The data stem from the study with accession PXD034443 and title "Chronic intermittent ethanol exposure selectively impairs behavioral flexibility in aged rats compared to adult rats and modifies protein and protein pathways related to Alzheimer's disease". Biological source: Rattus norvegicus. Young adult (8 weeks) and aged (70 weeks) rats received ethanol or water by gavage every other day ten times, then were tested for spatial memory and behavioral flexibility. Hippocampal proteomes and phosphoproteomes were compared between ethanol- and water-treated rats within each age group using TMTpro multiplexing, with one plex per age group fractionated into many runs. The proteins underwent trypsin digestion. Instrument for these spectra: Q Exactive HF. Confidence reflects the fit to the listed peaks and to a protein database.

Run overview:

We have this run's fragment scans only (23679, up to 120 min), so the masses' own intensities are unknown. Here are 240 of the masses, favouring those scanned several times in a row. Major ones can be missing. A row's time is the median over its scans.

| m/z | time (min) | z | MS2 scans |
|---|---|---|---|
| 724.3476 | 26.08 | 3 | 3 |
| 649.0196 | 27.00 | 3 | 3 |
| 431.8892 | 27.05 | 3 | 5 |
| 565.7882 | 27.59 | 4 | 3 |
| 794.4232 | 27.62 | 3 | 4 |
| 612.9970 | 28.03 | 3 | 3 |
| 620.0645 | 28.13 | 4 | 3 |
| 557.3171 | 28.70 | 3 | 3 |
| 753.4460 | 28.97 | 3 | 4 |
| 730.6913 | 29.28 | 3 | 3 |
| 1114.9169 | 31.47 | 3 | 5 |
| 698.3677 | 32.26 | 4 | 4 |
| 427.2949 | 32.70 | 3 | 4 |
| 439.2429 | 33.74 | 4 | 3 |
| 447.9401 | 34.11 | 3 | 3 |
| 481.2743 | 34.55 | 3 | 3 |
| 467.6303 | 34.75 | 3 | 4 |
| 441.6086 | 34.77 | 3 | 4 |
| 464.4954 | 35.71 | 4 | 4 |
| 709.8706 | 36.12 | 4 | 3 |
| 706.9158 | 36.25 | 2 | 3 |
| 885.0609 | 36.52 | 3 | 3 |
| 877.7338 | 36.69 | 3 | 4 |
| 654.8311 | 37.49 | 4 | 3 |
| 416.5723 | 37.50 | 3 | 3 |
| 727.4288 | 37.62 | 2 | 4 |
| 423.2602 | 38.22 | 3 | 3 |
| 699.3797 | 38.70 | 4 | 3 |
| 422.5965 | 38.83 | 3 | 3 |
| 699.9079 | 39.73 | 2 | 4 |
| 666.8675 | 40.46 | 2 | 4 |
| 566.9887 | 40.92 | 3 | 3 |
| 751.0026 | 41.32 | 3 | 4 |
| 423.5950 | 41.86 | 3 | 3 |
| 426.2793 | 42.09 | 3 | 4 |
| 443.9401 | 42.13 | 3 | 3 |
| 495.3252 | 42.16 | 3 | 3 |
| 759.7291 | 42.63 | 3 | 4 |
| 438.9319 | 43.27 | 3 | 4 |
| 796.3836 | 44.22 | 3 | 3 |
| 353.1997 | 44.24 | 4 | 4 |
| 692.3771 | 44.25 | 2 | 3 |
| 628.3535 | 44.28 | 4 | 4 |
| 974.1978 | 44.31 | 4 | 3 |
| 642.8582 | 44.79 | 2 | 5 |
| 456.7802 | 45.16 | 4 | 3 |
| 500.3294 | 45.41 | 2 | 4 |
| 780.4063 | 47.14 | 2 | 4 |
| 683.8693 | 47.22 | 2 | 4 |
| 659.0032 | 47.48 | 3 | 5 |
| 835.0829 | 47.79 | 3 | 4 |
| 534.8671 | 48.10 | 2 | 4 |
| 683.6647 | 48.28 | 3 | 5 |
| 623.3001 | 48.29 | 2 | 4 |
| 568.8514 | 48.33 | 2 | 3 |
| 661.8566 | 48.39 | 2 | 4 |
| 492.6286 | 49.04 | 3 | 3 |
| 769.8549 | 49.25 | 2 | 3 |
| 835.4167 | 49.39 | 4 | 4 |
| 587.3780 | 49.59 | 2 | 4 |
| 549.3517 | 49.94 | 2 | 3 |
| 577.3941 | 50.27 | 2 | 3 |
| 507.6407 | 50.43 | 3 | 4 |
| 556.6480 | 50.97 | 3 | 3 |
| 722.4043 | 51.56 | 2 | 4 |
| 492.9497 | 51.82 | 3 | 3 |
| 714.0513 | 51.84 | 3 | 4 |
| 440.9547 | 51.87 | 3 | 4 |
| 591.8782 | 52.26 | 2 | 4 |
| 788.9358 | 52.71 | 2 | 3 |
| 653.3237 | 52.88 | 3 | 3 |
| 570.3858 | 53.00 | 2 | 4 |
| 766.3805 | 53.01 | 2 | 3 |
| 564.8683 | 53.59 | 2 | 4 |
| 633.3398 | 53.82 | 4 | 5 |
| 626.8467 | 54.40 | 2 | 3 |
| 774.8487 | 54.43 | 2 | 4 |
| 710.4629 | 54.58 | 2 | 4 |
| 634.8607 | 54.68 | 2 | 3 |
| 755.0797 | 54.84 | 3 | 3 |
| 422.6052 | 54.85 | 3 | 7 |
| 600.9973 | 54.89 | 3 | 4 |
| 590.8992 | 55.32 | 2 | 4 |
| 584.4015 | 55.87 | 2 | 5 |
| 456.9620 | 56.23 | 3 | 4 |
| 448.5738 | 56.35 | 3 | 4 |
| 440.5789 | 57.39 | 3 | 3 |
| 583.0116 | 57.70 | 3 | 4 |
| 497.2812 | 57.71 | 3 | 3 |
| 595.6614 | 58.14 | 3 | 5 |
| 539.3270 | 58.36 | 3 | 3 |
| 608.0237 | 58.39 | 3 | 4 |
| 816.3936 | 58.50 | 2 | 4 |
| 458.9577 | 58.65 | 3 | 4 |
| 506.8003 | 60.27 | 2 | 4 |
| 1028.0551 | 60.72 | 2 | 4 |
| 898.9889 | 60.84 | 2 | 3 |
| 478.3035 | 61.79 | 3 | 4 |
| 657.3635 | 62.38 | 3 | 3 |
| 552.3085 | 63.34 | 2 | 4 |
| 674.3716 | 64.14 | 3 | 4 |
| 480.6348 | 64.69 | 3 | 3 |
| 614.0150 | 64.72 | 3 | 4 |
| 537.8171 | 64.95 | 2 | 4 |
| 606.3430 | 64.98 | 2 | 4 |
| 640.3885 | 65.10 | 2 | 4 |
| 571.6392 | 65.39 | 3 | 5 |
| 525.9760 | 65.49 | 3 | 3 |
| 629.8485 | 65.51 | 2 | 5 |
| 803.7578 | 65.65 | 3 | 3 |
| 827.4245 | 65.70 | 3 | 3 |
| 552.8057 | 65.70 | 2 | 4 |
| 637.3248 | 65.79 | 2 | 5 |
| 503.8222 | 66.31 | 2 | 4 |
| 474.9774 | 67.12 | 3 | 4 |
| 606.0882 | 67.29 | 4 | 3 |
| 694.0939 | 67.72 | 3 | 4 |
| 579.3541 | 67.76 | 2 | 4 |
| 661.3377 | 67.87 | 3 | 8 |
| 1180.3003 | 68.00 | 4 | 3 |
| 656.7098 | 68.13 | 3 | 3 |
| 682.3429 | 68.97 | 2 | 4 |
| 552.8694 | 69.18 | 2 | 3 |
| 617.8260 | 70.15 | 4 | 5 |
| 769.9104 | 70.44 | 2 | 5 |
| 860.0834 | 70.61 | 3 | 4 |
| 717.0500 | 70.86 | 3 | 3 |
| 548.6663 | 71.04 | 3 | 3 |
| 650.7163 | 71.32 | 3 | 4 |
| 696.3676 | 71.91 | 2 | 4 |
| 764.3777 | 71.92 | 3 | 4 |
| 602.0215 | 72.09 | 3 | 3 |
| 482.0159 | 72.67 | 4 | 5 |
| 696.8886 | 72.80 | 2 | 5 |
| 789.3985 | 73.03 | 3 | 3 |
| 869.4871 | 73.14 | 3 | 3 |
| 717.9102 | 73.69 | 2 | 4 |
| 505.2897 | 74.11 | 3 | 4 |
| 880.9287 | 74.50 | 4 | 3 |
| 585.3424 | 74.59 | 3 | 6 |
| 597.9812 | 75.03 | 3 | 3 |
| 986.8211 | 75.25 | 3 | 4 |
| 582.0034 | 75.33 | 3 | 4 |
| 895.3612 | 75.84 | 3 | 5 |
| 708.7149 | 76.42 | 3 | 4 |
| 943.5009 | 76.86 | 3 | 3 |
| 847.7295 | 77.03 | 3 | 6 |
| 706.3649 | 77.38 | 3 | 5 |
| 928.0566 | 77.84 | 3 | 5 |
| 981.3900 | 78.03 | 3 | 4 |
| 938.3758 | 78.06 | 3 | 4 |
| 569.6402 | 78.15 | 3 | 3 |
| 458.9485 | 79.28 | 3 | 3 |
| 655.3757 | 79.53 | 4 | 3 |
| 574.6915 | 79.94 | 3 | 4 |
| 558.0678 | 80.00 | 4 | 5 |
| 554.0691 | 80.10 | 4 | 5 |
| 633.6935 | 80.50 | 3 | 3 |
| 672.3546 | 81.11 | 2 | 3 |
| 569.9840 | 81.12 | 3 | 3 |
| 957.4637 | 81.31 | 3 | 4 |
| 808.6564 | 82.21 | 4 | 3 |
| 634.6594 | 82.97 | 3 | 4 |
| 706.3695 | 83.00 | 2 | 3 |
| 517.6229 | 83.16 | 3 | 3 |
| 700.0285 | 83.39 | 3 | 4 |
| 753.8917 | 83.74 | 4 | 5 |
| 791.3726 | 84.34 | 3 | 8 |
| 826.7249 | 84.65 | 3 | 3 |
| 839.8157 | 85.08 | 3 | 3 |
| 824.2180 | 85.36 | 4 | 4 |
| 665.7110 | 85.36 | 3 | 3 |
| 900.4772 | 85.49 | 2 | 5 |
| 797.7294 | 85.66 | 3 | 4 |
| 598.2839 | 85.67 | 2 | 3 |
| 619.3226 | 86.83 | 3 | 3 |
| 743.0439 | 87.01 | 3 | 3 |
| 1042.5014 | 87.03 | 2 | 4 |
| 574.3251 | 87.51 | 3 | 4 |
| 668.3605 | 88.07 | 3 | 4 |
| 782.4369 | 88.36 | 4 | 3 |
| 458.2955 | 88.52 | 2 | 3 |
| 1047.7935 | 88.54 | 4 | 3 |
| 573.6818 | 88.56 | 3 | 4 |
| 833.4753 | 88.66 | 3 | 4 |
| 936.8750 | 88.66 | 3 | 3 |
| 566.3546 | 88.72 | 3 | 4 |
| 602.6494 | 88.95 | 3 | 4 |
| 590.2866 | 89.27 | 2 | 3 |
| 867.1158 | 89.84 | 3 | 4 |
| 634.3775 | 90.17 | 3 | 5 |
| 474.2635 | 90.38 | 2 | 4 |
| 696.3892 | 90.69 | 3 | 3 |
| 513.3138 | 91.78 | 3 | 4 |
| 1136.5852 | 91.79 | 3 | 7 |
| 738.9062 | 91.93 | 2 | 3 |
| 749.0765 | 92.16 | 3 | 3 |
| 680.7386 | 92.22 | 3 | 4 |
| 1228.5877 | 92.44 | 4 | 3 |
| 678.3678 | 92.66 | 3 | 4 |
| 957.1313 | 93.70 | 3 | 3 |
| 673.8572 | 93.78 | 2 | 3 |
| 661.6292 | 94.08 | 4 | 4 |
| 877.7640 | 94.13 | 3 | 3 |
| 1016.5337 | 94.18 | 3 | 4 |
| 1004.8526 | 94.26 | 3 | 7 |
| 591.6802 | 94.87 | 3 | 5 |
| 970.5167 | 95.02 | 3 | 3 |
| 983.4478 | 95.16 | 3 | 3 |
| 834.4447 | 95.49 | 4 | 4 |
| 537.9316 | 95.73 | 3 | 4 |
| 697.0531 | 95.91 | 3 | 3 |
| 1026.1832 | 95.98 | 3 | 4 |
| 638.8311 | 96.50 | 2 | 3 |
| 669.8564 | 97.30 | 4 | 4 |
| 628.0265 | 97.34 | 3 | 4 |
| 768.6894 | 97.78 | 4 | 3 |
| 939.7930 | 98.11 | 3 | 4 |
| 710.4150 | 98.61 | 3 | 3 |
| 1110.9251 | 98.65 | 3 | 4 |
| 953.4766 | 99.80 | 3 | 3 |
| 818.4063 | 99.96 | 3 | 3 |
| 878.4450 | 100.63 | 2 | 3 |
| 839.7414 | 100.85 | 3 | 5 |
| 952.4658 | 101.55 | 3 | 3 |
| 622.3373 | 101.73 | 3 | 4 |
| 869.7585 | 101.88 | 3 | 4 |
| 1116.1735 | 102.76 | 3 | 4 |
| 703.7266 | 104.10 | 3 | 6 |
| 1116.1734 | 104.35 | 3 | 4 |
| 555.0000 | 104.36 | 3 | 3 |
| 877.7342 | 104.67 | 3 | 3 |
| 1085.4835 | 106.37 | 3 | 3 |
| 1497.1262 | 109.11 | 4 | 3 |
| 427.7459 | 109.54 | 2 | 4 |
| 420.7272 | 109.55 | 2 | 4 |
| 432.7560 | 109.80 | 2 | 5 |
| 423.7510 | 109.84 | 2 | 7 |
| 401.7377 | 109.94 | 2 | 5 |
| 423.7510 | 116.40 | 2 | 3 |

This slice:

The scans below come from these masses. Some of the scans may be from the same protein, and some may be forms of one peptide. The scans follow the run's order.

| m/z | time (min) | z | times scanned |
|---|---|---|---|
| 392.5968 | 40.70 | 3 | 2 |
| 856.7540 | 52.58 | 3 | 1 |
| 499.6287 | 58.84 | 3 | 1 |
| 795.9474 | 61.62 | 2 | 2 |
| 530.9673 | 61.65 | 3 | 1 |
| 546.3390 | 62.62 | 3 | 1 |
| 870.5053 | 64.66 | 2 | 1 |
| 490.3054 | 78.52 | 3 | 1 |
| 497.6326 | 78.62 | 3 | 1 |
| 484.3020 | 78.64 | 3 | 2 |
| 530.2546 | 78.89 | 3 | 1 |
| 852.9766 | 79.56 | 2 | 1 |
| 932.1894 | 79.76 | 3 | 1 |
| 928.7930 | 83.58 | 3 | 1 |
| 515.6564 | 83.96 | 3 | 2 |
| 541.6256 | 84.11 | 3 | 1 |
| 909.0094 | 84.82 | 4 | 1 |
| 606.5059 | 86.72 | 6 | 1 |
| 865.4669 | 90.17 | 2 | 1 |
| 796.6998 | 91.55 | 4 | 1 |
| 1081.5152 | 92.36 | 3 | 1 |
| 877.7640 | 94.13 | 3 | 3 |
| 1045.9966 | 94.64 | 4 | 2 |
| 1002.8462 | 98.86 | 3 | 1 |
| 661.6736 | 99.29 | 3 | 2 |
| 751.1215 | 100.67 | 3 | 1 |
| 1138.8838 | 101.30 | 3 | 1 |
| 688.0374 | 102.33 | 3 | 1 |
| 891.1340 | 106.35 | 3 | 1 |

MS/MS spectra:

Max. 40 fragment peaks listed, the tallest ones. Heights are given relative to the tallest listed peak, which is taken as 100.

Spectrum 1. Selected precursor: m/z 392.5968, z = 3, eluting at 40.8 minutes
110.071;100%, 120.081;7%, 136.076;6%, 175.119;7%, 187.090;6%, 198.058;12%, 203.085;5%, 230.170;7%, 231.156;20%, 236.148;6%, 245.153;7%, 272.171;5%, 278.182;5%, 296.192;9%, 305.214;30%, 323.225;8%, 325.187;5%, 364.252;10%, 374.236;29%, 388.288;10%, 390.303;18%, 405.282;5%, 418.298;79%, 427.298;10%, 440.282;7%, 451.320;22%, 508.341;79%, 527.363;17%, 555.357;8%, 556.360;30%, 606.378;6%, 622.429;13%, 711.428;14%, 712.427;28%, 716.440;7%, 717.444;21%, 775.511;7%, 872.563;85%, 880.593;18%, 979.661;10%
Labelled peaks: nothing assigned
Sequence: no reliable match

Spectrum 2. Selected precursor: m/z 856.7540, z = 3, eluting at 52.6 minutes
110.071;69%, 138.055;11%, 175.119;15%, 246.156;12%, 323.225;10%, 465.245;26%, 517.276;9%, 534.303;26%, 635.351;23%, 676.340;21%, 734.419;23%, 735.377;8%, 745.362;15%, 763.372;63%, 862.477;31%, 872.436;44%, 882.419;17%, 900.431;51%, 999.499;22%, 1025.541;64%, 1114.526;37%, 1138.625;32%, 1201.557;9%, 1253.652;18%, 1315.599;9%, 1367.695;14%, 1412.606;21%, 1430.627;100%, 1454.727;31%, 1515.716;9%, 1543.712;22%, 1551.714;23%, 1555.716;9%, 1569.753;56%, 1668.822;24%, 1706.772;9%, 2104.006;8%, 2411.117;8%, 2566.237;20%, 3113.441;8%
Labelled peaks: 110.07 [imm(H)], 175.12 [y1], 465.25 [b1], 517.28 [y4-NH3], 534.30 [y4], 635.35 [y5], 676.34 [b3], 734.42 [y6], 735.38 [a4], 745.36 [b4-H2O], 763.37 [b4], 862.48 [y7], 872.44 [a5], 882.42 [b5-H2O], 900.43 [b5], 999.50 [b6], 1025.54 [y8], 1114.53 [b7], 1138.63 [y9], 1201.56 [b8], 1253.65 [y10], 1315.60 [b9], 1367.70 [y11], 1412.61 [b10-H2O], 1430.63 [b10], 1454.73 [y12], 1515.72 [a11], 1543.71 [b11], 1569.75 [y13], 1668.82 [y14], 1706.77 [b12], 2104.01 [y18]
Sequence: (+304.21)-C(+57.02)PNSHVDSNDIYQVTPVYR (99%)
Source protein: Tubulointerstitial nephritis antigen-like (Tinagl1, A6ISN5)

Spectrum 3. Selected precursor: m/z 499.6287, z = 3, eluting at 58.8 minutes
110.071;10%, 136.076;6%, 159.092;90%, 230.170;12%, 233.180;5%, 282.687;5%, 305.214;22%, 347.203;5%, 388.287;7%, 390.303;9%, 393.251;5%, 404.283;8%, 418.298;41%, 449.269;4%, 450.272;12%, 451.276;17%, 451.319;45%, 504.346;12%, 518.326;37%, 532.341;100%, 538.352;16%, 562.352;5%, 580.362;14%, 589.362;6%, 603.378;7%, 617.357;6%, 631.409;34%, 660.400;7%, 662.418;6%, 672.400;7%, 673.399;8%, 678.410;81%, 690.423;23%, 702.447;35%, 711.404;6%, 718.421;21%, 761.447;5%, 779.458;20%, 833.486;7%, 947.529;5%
Labelled peaks: 159.09 [imm(W)], 305.21 [intact tag], 390.30 [a1], 418.30 [b1], 451.32 [y1], 504.35 [a2], 532.34 [b2], 538.35 [y2], 603.38 [y3-H2O], 660.40 [y4-H2O], 678.41 [y4], 690.42 [a3], 718.42 [b3], 761.45 [y5-H2O], 779.46 [y5], 947.53 [y6-H2O]
Sequence: (+304.21)-LNWTGT(-18.01)SK(+304.21) (90%)
Source protein: Activator of 90 kDa heat shock protein ATPase homolog 1 (Ahsa1, M0R811)

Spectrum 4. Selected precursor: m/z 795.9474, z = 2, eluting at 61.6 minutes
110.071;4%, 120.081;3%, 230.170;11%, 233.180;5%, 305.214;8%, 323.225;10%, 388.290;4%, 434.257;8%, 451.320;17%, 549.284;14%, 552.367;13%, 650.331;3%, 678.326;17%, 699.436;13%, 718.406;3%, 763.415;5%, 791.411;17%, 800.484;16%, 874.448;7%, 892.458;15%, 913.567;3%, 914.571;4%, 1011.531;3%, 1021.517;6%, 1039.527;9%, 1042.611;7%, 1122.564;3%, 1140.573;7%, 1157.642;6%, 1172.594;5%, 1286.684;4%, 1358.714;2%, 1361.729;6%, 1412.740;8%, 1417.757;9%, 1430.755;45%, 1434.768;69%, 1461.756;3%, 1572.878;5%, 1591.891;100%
Labelled peaks: 120.08 [imm(F)], 305.21 [intact tag], 434.26 [b1], 451.32 [y1], 549.28 [b2], 552.37 [y2], 650.33 [a3], 678.33 [b3], 699.44 [y3], 763.42 [a4], 791.41 [b4], 800.48 [y4], 874.45 [b5-H2O], 892.46 [b5], 913.57 [y5], 914.57 [y5 13C], 1011.53 [a6], 1021.52 [b6-H2O], 1039.53 [b6], 1042.61 [y6], 1122.56 [b7-H2O], 1140.57 [b7], 1157.64 [y7]
Sequence: (+304.21)-EDELTFTK(+304.21) (99%)
Source protein: 1-phosphatidylinositol 4,5-bisphosphate phosphodiesterase gamma-1 (Plcg1, P10686)

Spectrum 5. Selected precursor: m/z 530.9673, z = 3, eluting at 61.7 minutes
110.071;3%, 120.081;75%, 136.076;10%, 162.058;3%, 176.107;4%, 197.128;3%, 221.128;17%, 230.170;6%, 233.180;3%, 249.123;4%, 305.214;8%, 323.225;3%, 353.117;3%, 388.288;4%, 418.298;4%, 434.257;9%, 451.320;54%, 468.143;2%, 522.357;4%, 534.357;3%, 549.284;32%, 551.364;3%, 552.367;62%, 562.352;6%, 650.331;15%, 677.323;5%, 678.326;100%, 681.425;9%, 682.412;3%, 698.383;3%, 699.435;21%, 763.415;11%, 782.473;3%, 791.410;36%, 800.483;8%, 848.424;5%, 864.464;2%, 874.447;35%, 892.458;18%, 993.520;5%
The same neutral mass as scan 4, at another charge and at about the same time. Recurring here: that scan's b2, b3, b4, b5, y1, y2, y3 and y4.
Labelled peaks: 120.08 [imm(F)], 221.13 [int TF-CO], 249.12 [int TF], 305.21 [intact tag], 434.26 [b1], 451.32 [y1], 534.36 [y2-H2O], 549.28 [b2], 552.37 [y2], 650.33 [a3], 678.33 [b3], 681.43 [y3-H2O], 682.41 [y3-NH3], 699.44 [y3], 763.42 [a4], 782.47 [y4-H2O], 791.41 [b4], 800.48 [y4], 864.46 [a5], 874.45 [b5-H2O], 892.46 [b5]
Sequence: (+304.21)-EDELTFTK(+304.21) (99%)
Source protein: 1-phosphatidylinositol 4,5-bisphosphate phosphodiesterase gamma-1 (Plcg1, P10686)

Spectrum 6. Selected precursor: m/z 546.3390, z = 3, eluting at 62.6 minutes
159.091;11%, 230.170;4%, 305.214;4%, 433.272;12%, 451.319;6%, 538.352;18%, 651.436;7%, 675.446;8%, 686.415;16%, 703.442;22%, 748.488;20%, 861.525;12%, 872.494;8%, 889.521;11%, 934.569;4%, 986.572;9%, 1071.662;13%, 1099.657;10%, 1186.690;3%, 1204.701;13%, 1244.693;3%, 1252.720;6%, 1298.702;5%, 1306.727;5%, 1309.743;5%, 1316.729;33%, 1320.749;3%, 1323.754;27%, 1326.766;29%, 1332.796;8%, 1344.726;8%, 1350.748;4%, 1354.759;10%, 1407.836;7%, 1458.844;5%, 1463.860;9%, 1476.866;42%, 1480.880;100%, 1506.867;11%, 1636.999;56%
Labelled peaks: 159.09 [imm(W)], 305.21 [intact tag], 451.32 [y1], 538.35 [y2], 651.44 [y3], 675.45 [a3], 686.42 [b3-NH3], 703.44 [b3], 748.49 [y4], 861.53 [a4], 872.49 [b4-NH3], 889.52 [b4], 934.57 [y5], 986.57 [b5], 1071.66 [a6], 1099.66 [b6], 1186.69 [b7], 1637.00 [parent]
Sequence: (+304.21)-RLEWPLSK(+304.21) (99%)
Source protein: Glyoxalase domain-containing protein 4 (Glod4, Q5I0D1)

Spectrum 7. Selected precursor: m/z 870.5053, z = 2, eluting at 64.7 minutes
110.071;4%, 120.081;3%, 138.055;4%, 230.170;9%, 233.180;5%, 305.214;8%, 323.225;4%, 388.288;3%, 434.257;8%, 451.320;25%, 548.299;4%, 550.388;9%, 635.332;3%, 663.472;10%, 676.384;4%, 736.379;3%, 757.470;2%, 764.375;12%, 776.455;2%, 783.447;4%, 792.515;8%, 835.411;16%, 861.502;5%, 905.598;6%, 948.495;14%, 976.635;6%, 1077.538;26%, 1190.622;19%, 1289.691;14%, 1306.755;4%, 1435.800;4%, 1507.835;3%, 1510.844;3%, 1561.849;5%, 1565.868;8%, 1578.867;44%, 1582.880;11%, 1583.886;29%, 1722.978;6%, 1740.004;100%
Labelled peaks: 305.21 [intact tag], 434.26 [b1], 451.32 [y1], 548.30 [b2], 550.39 [y2], 635.33 [b3], 663.47 [y3], 736.38 [a4], 764.38 [b4], 792.52 [y4], 835.41 [b5], 861.50 [parent-H2O(2+)], 905.60 [y5], 948.50 [b6], 976.64 [y6], 1077.54 [b7], 1190.62 [b8], 1289.69 [b9], 1306.76 [y9], 1740.00 [parent]
Sequence: (+304.21)-ENSEALELVK(+304.21) (99%)
Source protein: Gamma-enolase (Eno2, P07323)

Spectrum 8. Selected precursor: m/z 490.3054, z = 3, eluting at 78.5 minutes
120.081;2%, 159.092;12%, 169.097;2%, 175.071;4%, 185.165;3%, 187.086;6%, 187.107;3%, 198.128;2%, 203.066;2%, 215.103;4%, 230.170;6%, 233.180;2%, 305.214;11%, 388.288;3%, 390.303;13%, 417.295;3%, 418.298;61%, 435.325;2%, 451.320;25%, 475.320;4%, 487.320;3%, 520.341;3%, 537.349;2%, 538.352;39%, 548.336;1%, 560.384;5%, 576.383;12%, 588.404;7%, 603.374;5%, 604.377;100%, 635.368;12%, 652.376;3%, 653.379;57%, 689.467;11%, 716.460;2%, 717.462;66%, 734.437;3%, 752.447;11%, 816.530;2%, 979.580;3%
Labelled peaks: 159.09 [imm(W)], 175.07 [int DS-CO], 187.11 [int VD-CO], 203.07 [int DS], 215.10 [int VD], 305.21 [intact tag], 390.30 [a1], 418.30 [b1], 451.32 [y1], 520.34 [y2-H2O], 538.35 [y2], 576.38 [a2], 604.38 [b2], 635.37 [y3-H2O], 653.38 [y3], 689.47 [a3], 717.46 [b3], 734.44 [y4-H2O], 752.45 [y4], 816.53 [b4]
Sequence: (+304.21)-IWLVDSK(+304.21) (99%)
Source protein: NADP-dependent malic enzyme (Me1, P13697)

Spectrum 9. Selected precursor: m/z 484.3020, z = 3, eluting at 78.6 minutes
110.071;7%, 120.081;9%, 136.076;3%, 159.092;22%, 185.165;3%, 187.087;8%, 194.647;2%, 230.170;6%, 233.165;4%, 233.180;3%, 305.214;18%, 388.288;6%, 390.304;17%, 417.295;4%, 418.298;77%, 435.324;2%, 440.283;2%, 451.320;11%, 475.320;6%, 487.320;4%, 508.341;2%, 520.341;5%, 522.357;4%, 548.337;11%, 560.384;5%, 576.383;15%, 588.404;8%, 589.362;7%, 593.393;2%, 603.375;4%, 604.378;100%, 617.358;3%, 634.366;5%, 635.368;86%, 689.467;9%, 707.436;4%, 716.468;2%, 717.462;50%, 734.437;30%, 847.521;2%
Against scan 8, this peptide measures about 18.01 Da lighter. Recurring here: scan 8's b1, b2, b3 and y1. Shifted by that mass: scan 8's y2 to 520.34, y3 to 635.37, y4 to 734.44.
Labelled peaks: 159.09 [imm(W)], 305.21 [intact tag], 390.30 [a1], 418.30 [b1], 451.32 [y1], 520.34 [y2], 576.38 [a2], 604.38 [b2], 617.36 [y3-H2O], 635.37 [y3], 689.47 [a3], 717.46 [b3], 734.44 [y4], 847.52 [y5]
Sequence: (+304.21)-IWLVDS(-18.01)K(+304.21) (80%); (+304.21)-IWLVD(-18.01)SK(+304.21) (10%)
These differ only in where the modification sits.
Source protein: NADP-dependent malic enzyme (Me1, P13697)

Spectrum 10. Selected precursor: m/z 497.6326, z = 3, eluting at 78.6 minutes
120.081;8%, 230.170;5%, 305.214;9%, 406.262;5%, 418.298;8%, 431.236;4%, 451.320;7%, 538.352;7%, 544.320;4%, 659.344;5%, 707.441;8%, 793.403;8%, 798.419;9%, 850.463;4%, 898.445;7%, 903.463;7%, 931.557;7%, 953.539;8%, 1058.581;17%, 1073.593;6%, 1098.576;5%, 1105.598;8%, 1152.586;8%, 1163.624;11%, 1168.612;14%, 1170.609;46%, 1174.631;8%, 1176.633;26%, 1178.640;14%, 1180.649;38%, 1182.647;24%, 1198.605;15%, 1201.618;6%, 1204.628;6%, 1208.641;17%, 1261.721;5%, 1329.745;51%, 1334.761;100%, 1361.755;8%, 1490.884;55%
Labelled peaks: nothing assigned
Sequence: no peptide assigned

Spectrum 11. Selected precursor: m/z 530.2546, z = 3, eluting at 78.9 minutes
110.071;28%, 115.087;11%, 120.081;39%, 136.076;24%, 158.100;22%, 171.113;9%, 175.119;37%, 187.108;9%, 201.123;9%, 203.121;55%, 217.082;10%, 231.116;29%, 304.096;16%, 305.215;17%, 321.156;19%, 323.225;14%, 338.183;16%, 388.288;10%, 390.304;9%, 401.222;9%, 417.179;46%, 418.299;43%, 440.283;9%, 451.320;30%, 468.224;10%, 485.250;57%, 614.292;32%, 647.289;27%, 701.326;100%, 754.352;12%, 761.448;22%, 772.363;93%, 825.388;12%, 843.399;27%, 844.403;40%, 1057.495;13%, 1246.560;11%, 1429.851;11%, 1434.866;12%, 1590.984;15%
Labelled peaks: 120.08 [imm(F)], 136.08 [imm(Y)], 171.11 [int IG], 175.12 [y1], 203.12 [a2], 217.08 [int SE], 231.12 [b2], 304.10 [int GMD], 321.16 [y2-NH3], 338.18 [y2], 401.22 [b4], 417.18 [int IGMD], 468.22 [y3-NH3], 485.25 [y3], 614.29 [y4], 647.29 [b6], 701.33 [y5], 754.35 [y6-H2O], 772.36 [y6], 825.39 [y7-H2O], 843.40 [y7], 1057.50 [y9]
Sequence: MVIGMDVAASEFYR (99%)
Source protein: Gamma-enolase (Eno2, P07323)

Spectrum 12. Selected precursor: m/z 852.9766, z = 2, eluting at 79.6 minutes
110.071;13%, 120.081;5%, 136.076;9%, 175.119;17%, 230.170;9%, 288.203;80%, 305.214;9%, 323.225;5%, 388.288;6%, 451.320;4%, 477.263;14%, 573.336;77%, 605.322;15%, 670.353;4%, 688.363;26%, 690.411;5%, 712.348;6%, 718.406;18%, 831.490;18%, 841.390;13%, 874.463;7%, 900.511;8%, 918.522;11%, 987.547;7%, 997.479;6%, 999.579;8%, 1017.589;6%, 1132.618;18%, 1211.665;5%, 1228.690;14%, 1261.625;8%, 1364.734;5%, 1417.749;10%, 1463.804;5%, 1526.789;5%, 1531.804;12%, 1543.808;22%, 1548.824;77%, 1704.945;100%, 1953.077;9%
Labelled peaks: 175.12 [y1], 288.20 [y2], 305.21 [intact tag], 477.26 [b2], 573.34 [y5], 605.32 [b3], 670.35 [y6-H2O], 688.36 [y6], 690.41 [a4], 718.41 [b4], 831.49 [b5], 874.46 [y8], 900.51 [b6-H2O], 918.52 [b6], 987.55 [y9], 999.58 [b7-H2O], 1017.59 [b7], 1132.62 [b8], 1211.67 [y11-NH3], 1228.69 [y11], 1417.75 [b11], 1704.95 [parent]
Sequence: (+304.21)-GDQILSVN(+0.98)GIDLR (99%)
Source protein: Disks large homolog 2 (Dlg2, Q63622)

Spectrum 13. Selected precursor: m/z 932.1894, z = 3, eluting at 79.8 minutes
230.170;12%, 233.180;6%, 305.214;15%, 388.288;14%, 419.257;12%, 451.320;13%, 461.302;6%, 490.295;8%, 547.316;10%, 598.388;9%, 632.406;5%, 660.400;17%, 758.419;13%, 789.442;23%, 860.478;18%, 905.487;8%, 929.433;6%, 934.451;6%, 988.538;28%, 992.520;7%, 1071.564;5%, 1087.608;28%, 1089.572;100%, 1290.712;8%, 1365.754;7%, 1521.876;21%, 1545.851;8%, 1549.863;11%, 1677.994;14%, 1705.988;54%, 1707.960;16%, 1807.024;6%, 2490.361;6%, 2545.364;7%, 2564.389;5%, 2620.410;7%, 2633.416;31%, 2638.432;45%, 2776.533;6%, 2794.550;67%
Labelled peaks: 305.21 [intact tag], 419.26 [b1], 451.32 [y1], 490.30 [b2], 547.32 [b3], 598.39 [y2], 632.41 [a4], 660.40 [b4], 758.42 [y3], 789.44 [b5], 860.48 [b6], 905.49 [y4], 988.54 [b7], 992.52 [y5], 1071.56 [y6-H2O], 1087.61 [b8], 1089.57 [y6], 1521.88 [y7], 1677.99 [a10], 1705.99 [b10], 1707.96 [y8], 1807.02 [y9], 2794.55 [parent]
Sequence: (+304.21)-NAGIEAQVWK(+304.21)PSFC(+57.02)FK(+304.21) (99%)
Source protein: Synaptopodin (Synpo, Q9Z327)

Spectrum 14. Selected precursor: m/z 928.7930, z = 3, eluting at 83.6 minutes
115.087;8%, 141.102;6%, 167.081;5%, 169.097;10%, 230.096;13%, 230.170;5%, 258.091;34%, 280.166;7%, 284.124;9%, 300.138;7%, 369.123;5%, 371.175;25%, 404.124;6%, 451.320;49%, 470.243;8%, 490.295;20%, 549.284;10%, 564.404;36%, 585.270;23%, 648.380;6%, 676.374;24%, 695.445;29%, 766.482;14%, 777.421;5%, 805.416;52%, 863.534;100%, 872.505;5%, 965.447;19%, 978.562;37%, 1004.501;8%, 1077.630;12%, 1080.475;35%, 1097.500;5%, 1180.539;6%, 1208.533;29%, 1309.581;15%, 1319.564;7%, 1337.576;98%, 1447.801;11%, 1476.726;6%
Labelled peaks: 141.10 [int PA-CO], 169.10 [int PA], 230.10 [int PC(+57.02)-CO], 258.09 [int PC(+57.02)], 284.12 [int DPA], 300.14 [int PAM], 371.18 [int PC(+57.02)L], 404.12 [int C(+57.02)DQ], 451.32 [y1], 470.24 [int PC(+57.02)LV], 490.30 [b2], 564.40 [y2], 585.27 [int PC(+57.02)LVD], 648.38 [a3], 676.37 [b3], 695.45 [y3], 766.48 [y4], 777.42 [a4], 805.42 [b4], 863.53 [y5], 965.45 [b5], 978.56 [y6], 1077.63 [y7], 1080.48 [b6], 1180.54 [a7], 1208.53 [b7], 1309.58 [a8], 1319.56 [b8-H2O], 1337.58 [b8], 1447.80 [y10]
Sequence: (+304.21)-GQWEC(+57.02)DQEPC(+57.02)LVDPAMIK(+304.21) (99%)
Source protein: Tubulointerstitial nephritis antigen-like (Tinagl1, A6ISN5)

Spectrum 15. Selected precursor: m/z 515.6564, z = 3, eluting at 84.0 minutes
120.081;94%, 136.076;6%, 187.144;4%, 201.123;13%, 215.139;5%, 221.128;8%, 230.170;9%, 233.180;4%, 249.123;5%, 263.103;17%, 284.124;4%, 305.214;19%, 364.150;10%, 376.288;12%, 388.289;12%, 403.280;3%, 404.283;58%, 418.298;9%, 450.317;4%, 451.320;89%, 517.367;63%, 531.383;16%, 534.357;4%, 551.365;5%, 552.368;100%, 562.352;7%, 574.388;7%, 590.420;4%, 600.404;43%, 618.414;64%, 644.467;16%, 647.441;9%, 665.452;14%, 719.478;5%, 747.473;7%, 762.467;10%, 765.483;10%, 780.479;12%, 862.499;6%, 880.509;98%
Labelled peaks: 120.08 [imm(F)], 187.14 [int LT-CO], 215.14 [int LT], 221.13 [int TF-CO], 249.12 [int TF], 263.10 [int FD], 305.21 [intact tag], 364.15 [int TFD], 376.29 [a1], 404.28 [b1], 451.32 [y1], 517.37 [b2], 534.36 [y2-H2O], 552.37 [y2], 590.42 [a3], 600.40 [b3-H2O], 618.41 [b3], 647.44 [y3-H2O], 665.45 [y3], 747.47 [b4-H2O], 762.47 [y4-H2O], 765.48 [b4], 780.48 [y4], 862.50 [b5-H2O], 880.51 [b5]
Sequence: (+304.21)-VLTFDLTK(+304.21) (99%)
Source protein: Structural maintenance of chromosomes protein 1A (Smc1a, Q9Z1M9)

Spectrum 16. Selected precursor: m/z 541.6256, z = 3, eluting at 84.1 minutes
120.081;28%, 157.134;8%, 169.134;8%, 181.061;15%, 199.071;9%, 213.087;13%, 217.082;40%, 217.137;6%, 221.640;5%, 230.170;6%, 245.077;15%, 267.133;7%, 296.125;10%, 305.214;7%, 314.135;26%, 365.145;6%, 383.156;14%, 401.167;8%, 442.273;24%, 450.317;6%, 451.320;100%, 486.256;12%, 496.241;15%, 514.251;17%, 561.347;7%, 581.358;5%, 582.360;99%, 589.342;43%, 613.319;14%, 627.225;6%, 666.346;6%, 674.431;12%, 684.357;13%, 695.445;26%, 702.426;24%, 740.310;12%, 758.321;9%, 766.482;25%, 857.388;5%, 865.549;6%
Labelled peaks: 213.09 [int PD], 217.08 [a2], 245.08 [b2], 305.21 [intact tag], 314.14 [a3], 401.17 [int PDTS], 451.32 [y1], 514.25 [int PDTSL], 582.36 [y2], 613.32 [int PDTSLV], 627.23 [b6-H2O], 695.45 [y3], 740.31 [b7-H2O], 758.32 [b7], 766.48 [y4], 857.39 [b8], 865.55 [y5]
Sequence: DEPDTSLVALMK(+304.21) (99%)
Source protein: Activator of 90 kDa heat shock protein ATPase homolog 1 (Ahsa1, M0R811)

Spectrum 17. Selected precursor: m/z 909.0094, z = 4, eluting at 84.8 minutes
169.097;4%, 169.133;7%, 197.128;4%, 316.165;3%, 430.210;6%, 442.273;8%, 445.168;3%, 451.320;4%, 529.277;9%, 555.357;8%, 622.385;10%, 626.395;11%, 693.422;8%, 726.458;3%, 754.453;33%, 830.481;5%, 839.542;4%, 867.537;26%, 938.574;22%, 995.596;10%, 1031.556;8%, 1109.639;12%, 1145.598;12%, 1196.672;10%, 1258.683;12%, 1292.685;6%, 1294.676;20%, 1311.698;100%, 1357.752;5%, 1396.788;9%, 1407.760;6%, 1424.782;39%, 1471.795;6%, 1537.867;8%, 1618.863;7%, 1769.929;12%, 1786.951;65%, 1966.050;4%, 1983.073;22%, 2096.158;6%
Labelled peaks: 169.10 [int PA], 169.13 [int PV-CO], 197.13 [int PV], 316.17 [int PAF], 430.21 [int PAFN], 442.27 [b1], 451.32 [y1], 529.28 [int PAFNV], 555.36 [b2], 622.39 [y3], 626.40 [b3], 693.42 [y4], 726.46 [a4], 754.45 [b4], 830.48 [y5], 839.54 [a5], 867.54 [b5], 938.57 [b6], 995.60 [b7], 1031.56 [y8], 1109.64 [b8], 1145.60 [y9], 1196.67 [b9], 1258.68 [y10], 1294.68 [b10-NH3], 1311.70 [b10], 1357.75 [y11], 1396.79 [a11], 1407.76 [b11-NH3], 1424.78 [b11], 1471.80 [y12], 1537.87 [b12], 1618.86 [y13], 1769.93 [y15-NH3], 1786.95 [y15], 1966.05 [y17-NH3], 1983.07 [y17], 2096.16 [y18]
Sequence: (+304.21)-HIAQLAGNSDLILPVPAFNVINGGSHAGNK(+304.21) (99%)
Source protein: Gamma-enolase (Eno2, P07323)

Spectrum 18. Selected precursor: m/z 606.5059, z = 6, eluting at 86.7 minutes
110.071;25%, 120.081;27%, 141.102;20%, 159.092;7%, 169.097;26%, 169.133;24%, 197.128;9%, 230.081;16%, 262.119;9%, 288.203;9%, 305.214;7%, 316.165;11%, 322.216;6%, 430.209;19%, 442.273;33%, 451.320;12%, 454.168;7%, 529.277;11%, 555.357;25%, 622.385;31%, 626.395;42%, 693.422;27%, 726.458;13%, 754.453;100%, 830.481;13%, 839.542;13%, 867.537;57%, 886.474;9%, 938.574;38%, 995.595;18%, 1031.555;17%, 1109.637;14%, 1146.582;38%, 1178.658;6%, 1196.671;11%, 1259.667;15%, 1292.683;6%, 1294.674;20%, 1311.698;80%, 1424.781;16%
Against scan 17, this peptide measures about 0.98 Da heavier. Shared peaks include that scan's b9, b10, b11, y1, y3, y4, y5 and y8. Moved by the same mass: scan 17's y9 to 1146.58, y10 to 1259.67.
Labelled peaks: 110.07 [imm(H)], 120.08 [imm(F)], 141.10 [int PA-CO], 169.10 [int PA], 169.13 [int PV-CO], 197.13 [int PV], 262.12 [int FN], 305.21 [intact tag], 316.17 [int PAF], 430.21 [int PAFN], 442.27 [b1], 451.32 [y1], 529.28 [int PAFNV], 555.36 [b2], 622.39 [y3], 626.40 [b3], 693.42 [y4], 726.46 [a4], 754.45 [b4], 830.48 [y5], 839.54 [a5], 867.54 [b5], 938.57 [b6], 995.60 [b7], 1031.56 [y8], 1109.64 [b8], 1146.58 [y9], 1178.66 [b9-H2O], 1196.67 [b9], 1259.67 [y10], 1294.67 [b10-NH3], 1311.70 [b10], 1424.78 [b11]
Sequence: (+304.21)-HIAQLAGNSDLILPVPAFNVIN(+0.98)GGSHAGNK(+304.21) (99%)
Source protein: Gamma-enolase (Eno2, P07323)

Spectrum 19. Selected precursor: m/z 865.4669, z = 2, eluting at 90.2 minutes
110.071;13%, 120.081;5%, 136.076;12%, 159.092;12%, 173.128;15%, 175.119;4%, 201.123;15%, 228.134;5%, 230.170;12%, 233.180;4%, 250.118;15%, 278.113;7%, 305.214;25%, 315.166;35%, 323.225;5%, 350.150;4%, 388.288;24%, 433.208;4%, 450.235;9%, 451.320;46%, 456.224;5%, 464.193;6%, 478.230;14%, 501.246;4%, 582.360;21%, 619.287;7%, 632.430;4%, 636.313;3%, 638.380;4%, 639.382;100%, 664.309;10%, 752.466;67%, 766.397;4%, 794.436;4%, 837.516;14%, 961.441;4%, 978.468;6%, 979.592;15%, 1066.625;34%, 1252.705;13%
Labelled peaks: 136.08 [imm(Y)], 159.09 [imm(W)], 173.13 [a2], 201.12 [b2], 228.13 [int LN], 250.12 [int NY-CO], 278.11 [int NY], 305.21 [intact tag], 315.17 [b3], 350.15 [int YW], 450.24 [a4], 451.32 [y1], 464.19 [int NYW], 478.23 [b4], 501.25 [int WSNL], 582.36 [y2], 636.31 [a5], 639.38 [y3], 664.31 [b5], 752.47 [y4], 961.44 [b8-NH3], 978.47 [b8], 979.59 [y6], 1066.63 [y7], 1252.71 [y8]
Sequence: SLNYWSNLLGMK(+304.21) (99%)
Source protein: Glyoxalase domain-containing protein 4 (Glod4, Q5I0D1)

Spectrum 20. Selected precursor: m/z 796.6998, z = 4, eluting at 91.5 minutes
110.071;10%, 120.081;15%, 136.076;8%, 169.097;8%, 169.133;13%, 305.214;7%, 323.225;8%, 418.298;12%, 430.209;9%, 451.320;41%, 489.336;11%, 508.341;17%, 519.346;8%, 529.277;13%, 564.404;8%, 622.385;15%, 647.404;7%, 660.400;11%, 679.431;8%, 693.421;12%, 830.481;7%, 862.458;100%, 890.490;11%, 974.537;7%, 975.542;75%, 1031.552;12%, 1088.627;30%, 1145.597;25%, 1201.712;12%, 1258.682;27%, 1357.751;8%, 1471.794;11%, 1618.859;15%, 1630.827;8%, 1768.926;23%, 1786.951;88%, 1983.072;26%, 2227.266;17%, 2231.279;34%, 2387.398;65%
Against scan 17, this peptide measures about 449.24 Da lighter. Recurring here: scan 17's y8, y9, y10, y11, y12, y13, y15 and y17. Shifted by that mass: that scan's b5 to 418.30 (b1 here), b6 to 489.34 (b2 here), b8 to 660.40 (b4 here), b10 to 862.46 (b6 here), b11 to 975.54 (b7 here).
Labelled peaks: 110.07 [imm(H)], 120.08 [imm(F)], 169.10 [int PA], 305.21 [intact tag], 418.30 [b1], 430.21 [int PAFN], 451.32 [y1], 489.34 [b2], 529.28 [int PAFNV], 622.39 [y3], 660.40 [b4], 693.42 [y4], 830.48 [y5], 862.46 [b6], 974.54 [y7], 975.54 [b7], 1031.55 [y8], 1088.63 [b8], 1145.60 [y9], 1201.71 [b9], 1258.68 [y10], 1357.75 [y11], 1471.79 [y12], 1618.86 [y13], 1768.93 [y15-H2O], 1786.95 [y15], 1983.07 [y17]
Sequence: (+304.21)-LAGNSDLILPVPAFNVINGGSHAGNK(+304.21) (99%)
Source protein: Gamma-enolase (Eno2, P07323)

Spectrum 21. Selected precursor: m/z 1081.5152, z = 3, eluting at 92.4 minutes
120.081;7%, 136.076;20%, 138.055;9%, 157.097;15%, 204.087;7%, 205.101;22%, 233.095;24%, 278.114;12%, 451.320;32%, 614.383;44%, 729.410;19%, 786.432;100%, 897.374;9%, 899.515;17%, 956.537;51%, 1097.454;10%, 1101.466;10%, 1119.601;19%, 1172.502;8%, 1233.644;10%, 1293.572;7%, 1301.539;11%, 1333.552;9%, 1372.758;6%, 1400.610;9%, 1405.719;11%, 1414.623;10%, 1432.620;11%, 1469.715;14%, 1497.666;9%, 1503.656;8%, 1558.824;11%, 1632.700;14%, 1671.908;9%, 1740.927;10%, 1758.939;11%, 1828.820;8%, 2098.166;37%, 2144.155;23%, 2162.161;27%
Labelled peaks: 120.08 [imm(F)], 136.08 [imm(Y)], 157.10 [int VG], 205.10 [a2], 233.10 [b2], 278.11 [int YN], 451.32 [y1], 614.38 [y2], 729.41 [y3], 786.43 [y4], 899.52 [y5], 956.54 [y6], 1119.60 [y7], 1233.64 [y8], 1333.55 [b12], 1432.62 [b13], 1503.66 [b14], 1632.70 [b15], 1828.82 [b17-H2O]
Sequence: TMVGFGPEDDHFVAELTYNYGIGDYK(+304.21) (99%)
Source protein: Glyoxalase domain-containing protein 4 (Glod4, Q5I0D1)

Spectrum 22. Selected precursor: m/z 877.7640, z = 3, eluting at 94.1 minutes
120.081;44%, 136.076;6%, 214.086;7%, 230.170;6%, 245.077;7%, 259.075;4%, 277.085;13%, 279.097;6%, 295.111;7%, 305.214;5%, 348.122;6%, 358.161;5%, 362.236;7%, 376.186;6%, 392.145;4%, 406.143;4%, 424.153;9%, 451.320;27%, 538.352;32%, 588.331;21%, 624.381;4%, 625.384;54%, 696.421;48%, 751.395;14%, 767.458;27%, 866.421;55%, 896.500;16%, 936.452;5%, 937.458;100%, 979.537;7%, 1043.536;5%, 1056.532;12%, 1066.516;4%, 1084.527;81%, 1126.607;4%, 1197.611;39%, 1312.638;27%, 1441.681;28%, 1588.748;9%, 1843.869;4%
Labelled peaks: 120.08 [imm(F)], 136.08 [imm(Y)], 245.08 [int DE], 259.08 [int M(+15.99)E-H2O], 277.09 [int M(+15.99)E], 279.10 [int YD], 295.11 [int FM(+15.99)], 305.21 [intact tag], 348.12 [int M(+15.99)EA], 358.16 [int LDE], 362.24 [b1], 376.19 [int FLD], 392.15 [int DEF], 406.14 [int EFM(+15.99)-H2O], 424.15 [int EFM(+15.99)], 451.32 [y1], 538.35 [y2], 588.33 [b3], 625.38 [y3], 696.42 [y4], 751.40 [b4], 767.46 [y5], 866.42 [b5], 896.50 [y6], 937.46 [b6], 979.54 [y7-CH4SO], 1043.54 [y7], 1056.53 [a7], 1066.52 [b7-H2O], 1084.53 [b7], 1126.61 [y8-CH4SO], 1197.61 [b8], 1312.64 [b9], 1441.68 [b10], 1588.75 [b11]
Sequence: (+304.21)-GPEYDAFLDEFM(+15.99)EAASSK(+304.21) (99%)
Source protein: NADP-dependent malic enzyme (Me1, P13697)

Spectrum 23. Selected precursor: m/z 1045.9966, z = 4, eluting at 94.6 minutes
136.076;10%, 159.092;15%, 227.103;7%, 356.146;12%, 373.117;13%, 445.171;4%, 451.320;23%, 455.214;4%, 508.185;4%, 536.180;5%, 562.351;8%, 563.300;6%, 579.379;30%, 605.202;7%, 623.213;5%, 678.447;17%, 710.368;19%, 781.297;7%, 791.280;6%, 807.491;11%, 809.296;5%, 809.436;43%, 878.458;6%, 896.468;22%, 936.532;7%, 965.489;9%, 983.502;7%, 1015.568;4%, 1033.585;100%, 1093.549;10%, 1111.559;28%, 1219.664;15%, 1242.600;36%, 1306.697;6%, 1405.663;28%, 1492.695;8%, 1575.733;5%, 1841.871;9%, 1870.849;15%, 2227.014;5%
Labelled peaks: 136.08 [imm(Y)], 159.09 [imm(W)], 227.10 [int PE], 356.15 [int PEE], 373.12 [int PDC(+57.02)], 451.32 [y1], 455.21 [int PEEV], 536.18 [int PDC(+57.02)Y], 562.35 [y2-NH3], 563.30 [b2], 579.38 [y2], 623.21 [int PDC(+57.02)YS], 678.45 [y3], 710.37 [b3], 807.49 [y4], 809.30 [int PDC(+57.02)YSW], 809.44 [b4], 878.46 [b5-H2O], 896.47 [b5], 936.53 [y5], 965.49 [b6-H2O], 983.50 [b6], 1015.57 [y6-H2O], 1033.59 [y6], 1093.55 [b7-H2O], 1111.56 [b7], 1219.66 [y7], 1242.60 [b8], 1306.70 [y8], 1405.66 [b9], 1492.70 [b10], 1575.73 [b11-H2O], 1841.87 [y12], 1870.85 [b13], 2227.01 [b16]
Sequence: (+304.21)-EEFVSSQMYSTNYDQILPDC(+57.02)YSWPEEVQK(+304.21) (99%)
Source protein: NADP-dependent malic enzyme (Me1, P13697)

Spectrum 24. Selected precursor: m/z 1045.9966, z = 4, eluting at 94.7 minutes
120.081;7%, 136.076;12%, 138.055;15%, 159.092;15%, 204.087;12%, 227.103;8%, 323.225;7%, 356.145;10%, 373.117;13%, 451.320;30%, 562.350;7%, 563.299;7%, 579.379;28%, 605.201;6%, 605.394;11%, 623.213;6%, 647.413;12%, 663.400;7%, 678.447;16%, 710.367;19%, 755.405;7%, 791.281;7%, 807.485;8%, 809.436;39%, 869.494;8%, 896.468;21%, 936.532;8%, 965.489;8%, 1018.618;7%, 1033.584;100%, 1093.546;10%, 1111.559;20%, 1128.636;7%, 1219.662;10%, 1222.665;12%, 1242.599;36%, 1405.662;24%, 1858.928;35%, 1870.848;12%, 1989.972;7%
The same precursor as scan 23 and at about the same time. Recurring here: that scan's b13, y1, y2, y3, y4, y5, y6 and y7.
Labelled peaks: 120.08 [imm(F)], 136.08 [imm(Y)], 159.09 [imm(W)], 227.10 [int PE], 356.15 [int PEE], 373.12 [int PDC(+57.02)], 451.32 [y1], 562.35 [y2-NH3], 563.30 [b2], 579.38 [y2], 623.21 [int PDC(+57.02)YS], 678.45 [y3], 710.37 [b3], 807.49 [y4], 809.44 [b4], 896.47 [b5], 936.53 [y5], 965.49 [b6-H2O], 1033.58 [y6], 1093.55 [b7-H2O], 1111.56 [b7], 1219.66 [y7], 1242.60 [b8], 1405.66 [b9], 1870.85 [b13]
Sequence: (+304.21)-EEFVSSQMYSTNYDQILPDC(+57.02)YSWPEEVQK(+304.21) (99%)
Source protein: NADP-dependent malic enzyme (Me1, P13697)

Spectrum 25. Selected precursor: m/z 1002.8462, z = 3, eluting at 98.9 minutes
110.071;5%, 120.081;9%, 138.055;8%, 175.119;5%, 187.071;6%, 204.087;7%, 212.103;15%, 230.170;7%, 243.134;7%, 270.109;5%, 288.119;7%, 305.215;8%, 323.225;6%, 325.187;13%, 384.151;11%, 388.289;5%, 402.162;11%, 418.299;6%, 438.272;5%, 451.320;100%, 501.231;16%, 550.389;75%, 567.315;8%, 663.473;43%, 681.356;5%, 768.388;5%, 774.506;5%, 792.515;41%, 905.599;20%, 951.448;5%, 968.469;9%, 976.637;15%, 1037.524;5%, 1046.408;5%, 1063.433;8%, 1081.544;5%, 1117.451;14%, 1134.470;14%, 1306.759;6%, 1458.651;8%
Compared with scan 7, the neutral mass is about 1266.52 Da heavier. The peaks in common include scan 7's y1, y2, y3, y4, y5, y6 and y9.
Labelled peaks: 120.08 [imm(F)], 187.07 [b2], 212.10 [int PN], 243.13 [int LE], 270.11 [b3-H2O], 288.12 [b3], 305.22 [intact tag], 325.19 [int PNI], 384.15 [b4-H2O], 402.16 [b4], 438.27 [int PNIL], 451.32 [y1], 501.23 [b5], 550.39 [y2], 567.32 [int PNILE], 663.47 [y3], 681.36 [int PNILEN], 774.51 [y4-H2O], 792.52 [y4], 905.60 [y5], 976.64 [y6], 1046.41 [b11-NH3], 1063.43 [b11], 1117.45 [b12-NH3], 1134.47 [b12], 1306.76 [y9], 1458.65 [b15]
Sequence: DATNVGDEGGFAPNILENSEALELVK(+304.21) (99%)
Source protein: Gamma-enolase (Eno2, P07323)

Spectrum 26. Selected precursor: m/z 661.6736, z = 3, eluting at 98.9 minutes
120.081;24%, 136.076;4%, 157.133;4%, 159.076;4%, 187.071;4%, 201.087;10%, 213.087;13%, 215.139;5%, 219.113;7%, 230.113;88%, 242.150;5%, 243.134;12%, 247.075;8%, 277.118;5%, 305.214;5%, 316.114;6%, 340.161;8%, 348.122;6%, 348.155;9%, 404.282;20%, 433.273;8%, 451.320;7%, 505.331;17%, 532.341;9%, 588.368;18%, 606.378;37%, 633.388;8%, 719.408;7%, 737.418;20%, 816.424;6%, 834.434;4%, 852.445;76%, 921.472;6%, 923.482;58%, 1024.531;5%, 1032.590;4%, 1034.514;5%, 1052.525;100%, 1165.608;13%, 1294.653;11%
Labelled peaks: 120.08 [imm(F)], 159.08 [int DA-CO], 187.07 [int DA], 201.09 [int AE], 213.09 [y2-NH3], 215.14 [int EL-CO], 219.11 [int FA], 230.11 [y2], 242.15 [int IQ], 243.13 [int EL], 247.08 [int MD], 277.12 [int EF], 305.21 [intact tag], 316.11 [int DAE], 340.16 [y3-H2O], 348.12 [int TMD], 348.16 [int EFA], 404.28 [b1], 505.33 [b2], 588.37 [b3-H2O], 606.38 [b3], 719.41 [b4-H2O], 737.42 [b4], 834.43 [b5-H2O], 852.45 [b5], 923.48 [b6], 1024.53 [a7], 1034.51 [b7-H2O], 1052.53 [b7], 1165.61 [b8], 1294.65 [b9]
Sequence: (+304.21)-VTTMDAELEFAIQPN (99%)
Source protein: Radixin (Rdx, Q5PQK5) (or a close relative)

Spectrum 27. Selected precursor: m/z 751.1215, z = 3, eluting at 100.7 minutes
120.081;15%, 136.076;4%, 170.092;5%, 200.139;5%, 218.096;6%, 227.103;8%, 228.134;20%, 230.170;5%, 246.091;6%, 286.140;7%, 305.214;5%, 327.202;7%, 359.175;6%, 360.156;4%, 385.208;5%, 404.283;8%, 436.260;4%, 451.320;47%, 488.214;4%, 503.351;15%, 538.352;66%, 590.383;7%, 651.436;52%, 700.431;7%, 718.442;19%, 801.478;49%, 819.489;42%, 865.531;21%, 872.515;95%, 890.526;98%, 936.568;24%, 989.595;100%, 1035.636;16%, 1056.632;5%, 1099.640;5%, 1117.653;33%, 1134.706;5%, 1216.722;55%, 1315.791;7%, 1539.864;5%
Labelled peaks: 200.14 [int VQ-CO], 228.13 [int VQ], 286.14 [int VAD], 305.21 [intact tag], 327.20 [int VQV], 385.21 [int VVAD], 404.28 [b1], 451.32 [y1], 503.35 [b2], 538.35 [y2], 590.38 [b3], 651.44 [y3], 700.43 [b4-H2O], 718.44 [b4], 801.48 [b5-H2O], 819.49 [b5], 865.53 [y5], 872.52 [b6-H2O], 890.53 [b6], 936.57 [y6], 989.60 [b7], 1035.64 [y7], 1099.64 [b8-H2O], 1117.65 [b8], 1134.71 [y8], 1216.72 [b9], 1315.79 [b10]
Sequence: (+304.21)-VVSQTAVQVVADVLSK(+304.21) (99%)
Source protein: Serine/threonine-protein kinase mTOR (Mtor, P42346)

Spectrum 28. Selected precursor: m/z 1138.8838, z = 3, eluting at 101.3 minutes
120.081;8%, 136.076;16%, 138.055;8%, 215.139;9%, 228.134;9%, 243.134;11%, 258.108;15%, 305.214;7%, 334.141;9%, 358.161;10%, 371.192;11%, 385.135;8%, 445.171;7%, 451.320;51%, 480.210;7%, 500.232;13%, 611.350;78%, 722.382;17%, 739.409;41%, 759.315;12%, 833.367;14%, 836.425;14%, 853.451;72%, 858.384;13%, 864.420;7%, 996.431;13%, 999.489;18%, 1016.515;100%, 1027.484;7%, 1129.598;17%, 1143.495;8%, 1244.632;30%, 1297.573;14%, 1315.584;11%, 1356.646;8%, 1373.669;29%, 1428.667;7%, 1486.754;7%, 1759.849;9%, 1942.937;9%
Labelled peaks: 120.08 [imm(F)], 136.08 [imm(Y)], 215.14 [a2], 228.13 [int VQ], 243.13 [b2], 258.11 [int EQ], 305.21 [intact tag], 334.14 [int EFG], 358.16 [int LED], 371.19 [b3], 451.32 [y1], 500.23 [b4], 611.35 [y2], 722.38 [y3-NH3], 739.41 [y3], 833.37 [b7], 836.43 [y4-NH3], 853.45 [y4], 996.43 [b8], 999.49 [y5-NH3], 1016.52 [y5], 1129.60 [y6], 1143.50 [b9], 1244.63 [y7], 1297.57 [b11-H2O], 1315.58 [b11], 1356.65 [y8-NH3], 1373.67 [y8], 1428.67 [b12], 1486.75 [y9], 1759.85 [y12]
Sequence: LEQEFGEYFTAIVQGDTLEDIYNQC(+57.02)K(+304.21) (99%)
Source protein: Disks large homolog 2 (Dlg2, Q63622)

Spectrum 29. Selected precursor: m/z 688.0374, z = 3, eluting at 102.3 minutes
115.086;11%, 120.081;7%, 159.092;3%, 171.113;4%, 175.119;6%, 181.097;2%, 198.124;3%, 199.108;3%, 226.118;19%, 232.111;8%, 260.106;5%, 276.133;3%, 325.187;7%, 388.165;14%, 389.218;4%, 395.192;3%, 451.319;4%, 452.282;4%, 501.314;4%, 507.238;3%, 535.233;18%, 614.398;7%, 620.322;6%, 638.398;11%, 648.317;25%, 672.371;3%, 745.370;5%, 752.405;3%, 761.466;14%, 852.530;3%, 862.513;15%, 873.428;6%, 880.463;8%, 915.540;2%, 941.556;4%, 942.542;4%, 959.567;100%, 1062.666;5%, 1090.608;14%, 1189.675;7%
Labelled peaks: 120.08 [imm(F)], 171.11 [int PT-CO], 175.12 [y1], 181.10 [int PT-H2O], 198.12 [int PQ-CO], 199.11 [int PT], 226.12 [int PQ], 232.11 [a2], 260.11 [b2], 276.13 [int QF], 325.19 [int PQV], 388.17 [b3], 389.22 [int QFL], 501.31 [y4], 507.24 [a4], 535.23 [b4], 614.40 [y5], 620.32 [a5], 648.32 [b5], 672.37 [int PTFLNV], 745.37 [b6], 761.47 [y6], 862.51 [y7], 873.43 [b7], 941.56 [y8-H2O], 942.54 [y8-NH3], 959.57 [y8], 1090.61 [y9], 1189.68 [y10]
Sequence: C(+57.02)VQFLPQVMPTFLNVIR (99%)
Source protein: Serine/threonine-protein kinase mTOR (Mtor, P42346)

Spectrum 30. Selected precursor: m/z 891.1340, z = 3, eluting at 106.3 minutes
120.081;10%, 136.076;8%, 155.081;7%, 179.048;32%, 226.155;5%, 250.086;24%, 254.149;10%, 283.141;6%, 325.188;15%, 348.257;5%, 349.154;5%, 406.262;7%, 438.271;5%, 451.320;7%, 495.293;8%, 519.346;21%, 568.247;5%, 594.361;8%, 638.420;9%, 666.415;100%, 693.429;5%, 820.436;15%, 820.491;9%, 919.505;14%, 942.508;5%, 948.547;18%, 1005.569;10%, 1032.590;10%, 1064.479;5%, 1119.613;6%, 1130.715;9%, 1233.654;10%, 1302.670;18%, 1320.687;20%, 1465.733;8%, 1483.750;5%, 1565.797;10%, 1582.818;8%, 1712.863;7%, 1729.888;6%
Labelled peaks: 120.08 [imm(F)], 136.08 [imm(Y)], 155.08 [int PG], 179.05 [y1], 250.09 [y2], 254.15 [int PGV], 283.14 [int PGQ], 325.19 [int PGVA], 349.15 [y3], 406.26 [b1], 438.27 [int PGVAL], 495.29 [int PGVALG], 519.35 [b2], 568.25 [int PGQGNN], 638.42 [a3], 666.42 [b3], 820.49 [b5], 942.51 [y10], 948.55 [b6], 1005.57 [b7], 1119.61 [b8], 1233.65 [b9], 1302.67 [b10-H2O], 1320.69 [b10], 1465.73 [b11-H2O], 1483.75 [b11], 1565.80 [b12-NH3], 1582.82 [b12], 1712.86 [b13-NH3], 1729.89 [b13]
Sequence: (+304.21)-TLFPGQGNNSYVFPGVALGVVAC(+57.02) (99%)
Source protein: NADP-dependent malic enzyme (Me1, P13697)

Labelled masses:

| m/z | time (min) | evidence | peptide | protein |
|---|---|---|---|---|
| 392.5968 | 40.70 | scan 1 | no label | - |
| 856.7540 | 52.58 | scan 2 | (+304.21)-C(+57.02)PNSHVDSNDIYQVTPVYR | Tinagl1 |
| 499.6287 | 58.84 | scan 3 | (+304.21)-LNWTGT(-18.01)SK(+304.21) | Ahsa1 |
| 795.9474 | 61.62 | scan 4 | (+304.21)-EDELTFTK(+304.21) | Plcg1 |
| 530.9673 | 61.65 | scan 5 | (+304.21)-EDELTFTK(+304.21) | Plcg1 |
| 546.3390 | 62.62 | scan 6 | (+304.21)-RLEWPLSK(+304.21) | Glod4 |
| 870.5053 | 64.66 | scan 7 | (+304.21)-ENSEALELVK(+304.21) | Eno2 |
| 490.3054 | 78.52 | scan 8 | (+304.21)-IWLVDSK(+304.21) | Me1 |
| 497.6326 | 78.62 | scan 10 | no label | - |
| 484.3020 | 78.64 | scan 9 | (+304.21)-IWLVDS(-18.01)K(+304.21) (site uncertain) | Me1 |
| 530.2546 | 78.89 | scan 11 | MVIGMDVAASEFYR | Eno2 |
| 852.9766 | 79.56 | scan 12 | (+304.21)-GDQILSVN(+0.98)GIDLR | Dlg2 |
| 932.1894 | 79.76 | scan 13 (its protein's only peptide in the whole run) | (+304.21)-NAGIEAQVWK(+304.21)PSFC(+57.02)FK(+304.21) | Synpo (rests on one peptide) |
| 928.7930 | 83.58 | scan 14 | (+304.21)-GQWEC(+57.02)DQEPC(+57.02)LVDPAMIK(+304.21) | Tinagl1 |
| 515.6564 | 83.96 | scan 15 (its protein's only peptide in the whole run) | (+304.21)-VLTFDLTK(+304.21) | Smc1a (rests on one peptide) |
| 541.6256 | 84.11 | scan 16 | DEPDTSLVALMK(+304.21) | Ahsa1 |
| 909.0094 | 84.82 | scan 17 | (+304.21)-HIAQLAGNSDLILPVPAFNVINGGSHAGNK(+304.21) | Eno2 |
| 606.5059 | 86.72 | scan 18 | (+304.21)-HIAQLAGNSDLILPVPAFNVIN(+0.98)GGSHAGNK(+304.21) | Eno2 |
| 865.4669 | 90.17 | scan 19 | SLNYWSNLLGMK(+304.21) | Glod4 |
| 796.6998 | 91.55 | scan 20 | (+304.21)-LAGNSDLILPVPAFNVINGGSHAGNK(+304.21) | Eno2 |
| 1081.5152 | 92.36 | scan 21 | TMVGFGPEDDHFVAELTYNYGIGDYK(+304.21) | Glod4 |
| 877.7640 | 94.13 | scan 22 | (+304.21)-GPEYDAFLDEFM(+15.99)EAASSK(+304.21) | Me1 |
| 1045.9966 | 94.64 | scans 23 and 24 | (+304.21)-EEFVSSQMYSTNYDQILPDC(+57.02)YSWPEEVQK(+304.21) | Me1 |
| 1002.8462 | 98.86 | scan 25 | DATNVGDEGGFAPNILENSEALELVK(+304.21) | Eno2 |
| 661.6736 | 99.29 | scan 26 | (+304.21)-VTTMDAELEFAIQPN | Rdx (or a close relative) |
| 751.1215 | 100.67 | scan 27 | (+304.21)-VVSQTAVQVVADVLSK(+304.21) | Mtor |
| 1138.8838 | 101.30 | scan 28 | LEQEFGEYFTAIVQGDTLEDIYNQC(+57.02)K(+304.21) | Dlg2 |
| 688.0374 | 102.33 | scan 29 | C(+57.02)VQFLPQVMPTFLNVIR | Mtor |
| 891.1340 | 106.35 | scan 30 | (+304.21)-TLFPGQGNNSYVFPGVALGVVAC(+57.02) | Me1 |

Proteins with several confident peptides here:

- Scans 2 and 14: 2 peptides of Tubulointerstitial nephritis antigen-like (Tinagl1, A6ISN5). These scans cover residues 130-147 and 327-345 of its 467 residues.
- Scans 3 and 16: 2 peptides of Activator of 90 kDa heat shock protein ATPase homolog 1 (Ahsa1, M0R811). These scans cover residues 87-94 and 126-137 of its 338 residues.
- Scans 6, 19 and 21: 3 peptides of Glyoxalase domain-containing protein 4 (Glod4, Q5I0D1). These scans cover residues 56-81, 102-109 and 151-162 of its 298 residues.
- Scans 7, 11, 17, 18, 20 and 25: 5 peptides of Gamma-enolase (Eno2, P07323). These scans cover residues 133-162, 203-228 and 240-253 of its 434 residues.
- Scans 8, 9, 22, 23, 24 and 30: 4 peptides of NADP-dependent malic enzyme (Me1, P13697). These scans cover residues 218-235, 331-337, 446-468 and 537-565 of its 572 residues.
- Scans 12 and 28: 2 peptides of Disks large homolog 2 (Dlg2, Q63622). These scans cover residues 464-476 and 808-833 of its 852 residues.
- Scans 27 and 29: 2 peptides of Serine/threonine-protein kinase mTOR (Mtor, P42346). These scans cover residues 643-658 and 986-1002 of its 2549 residues.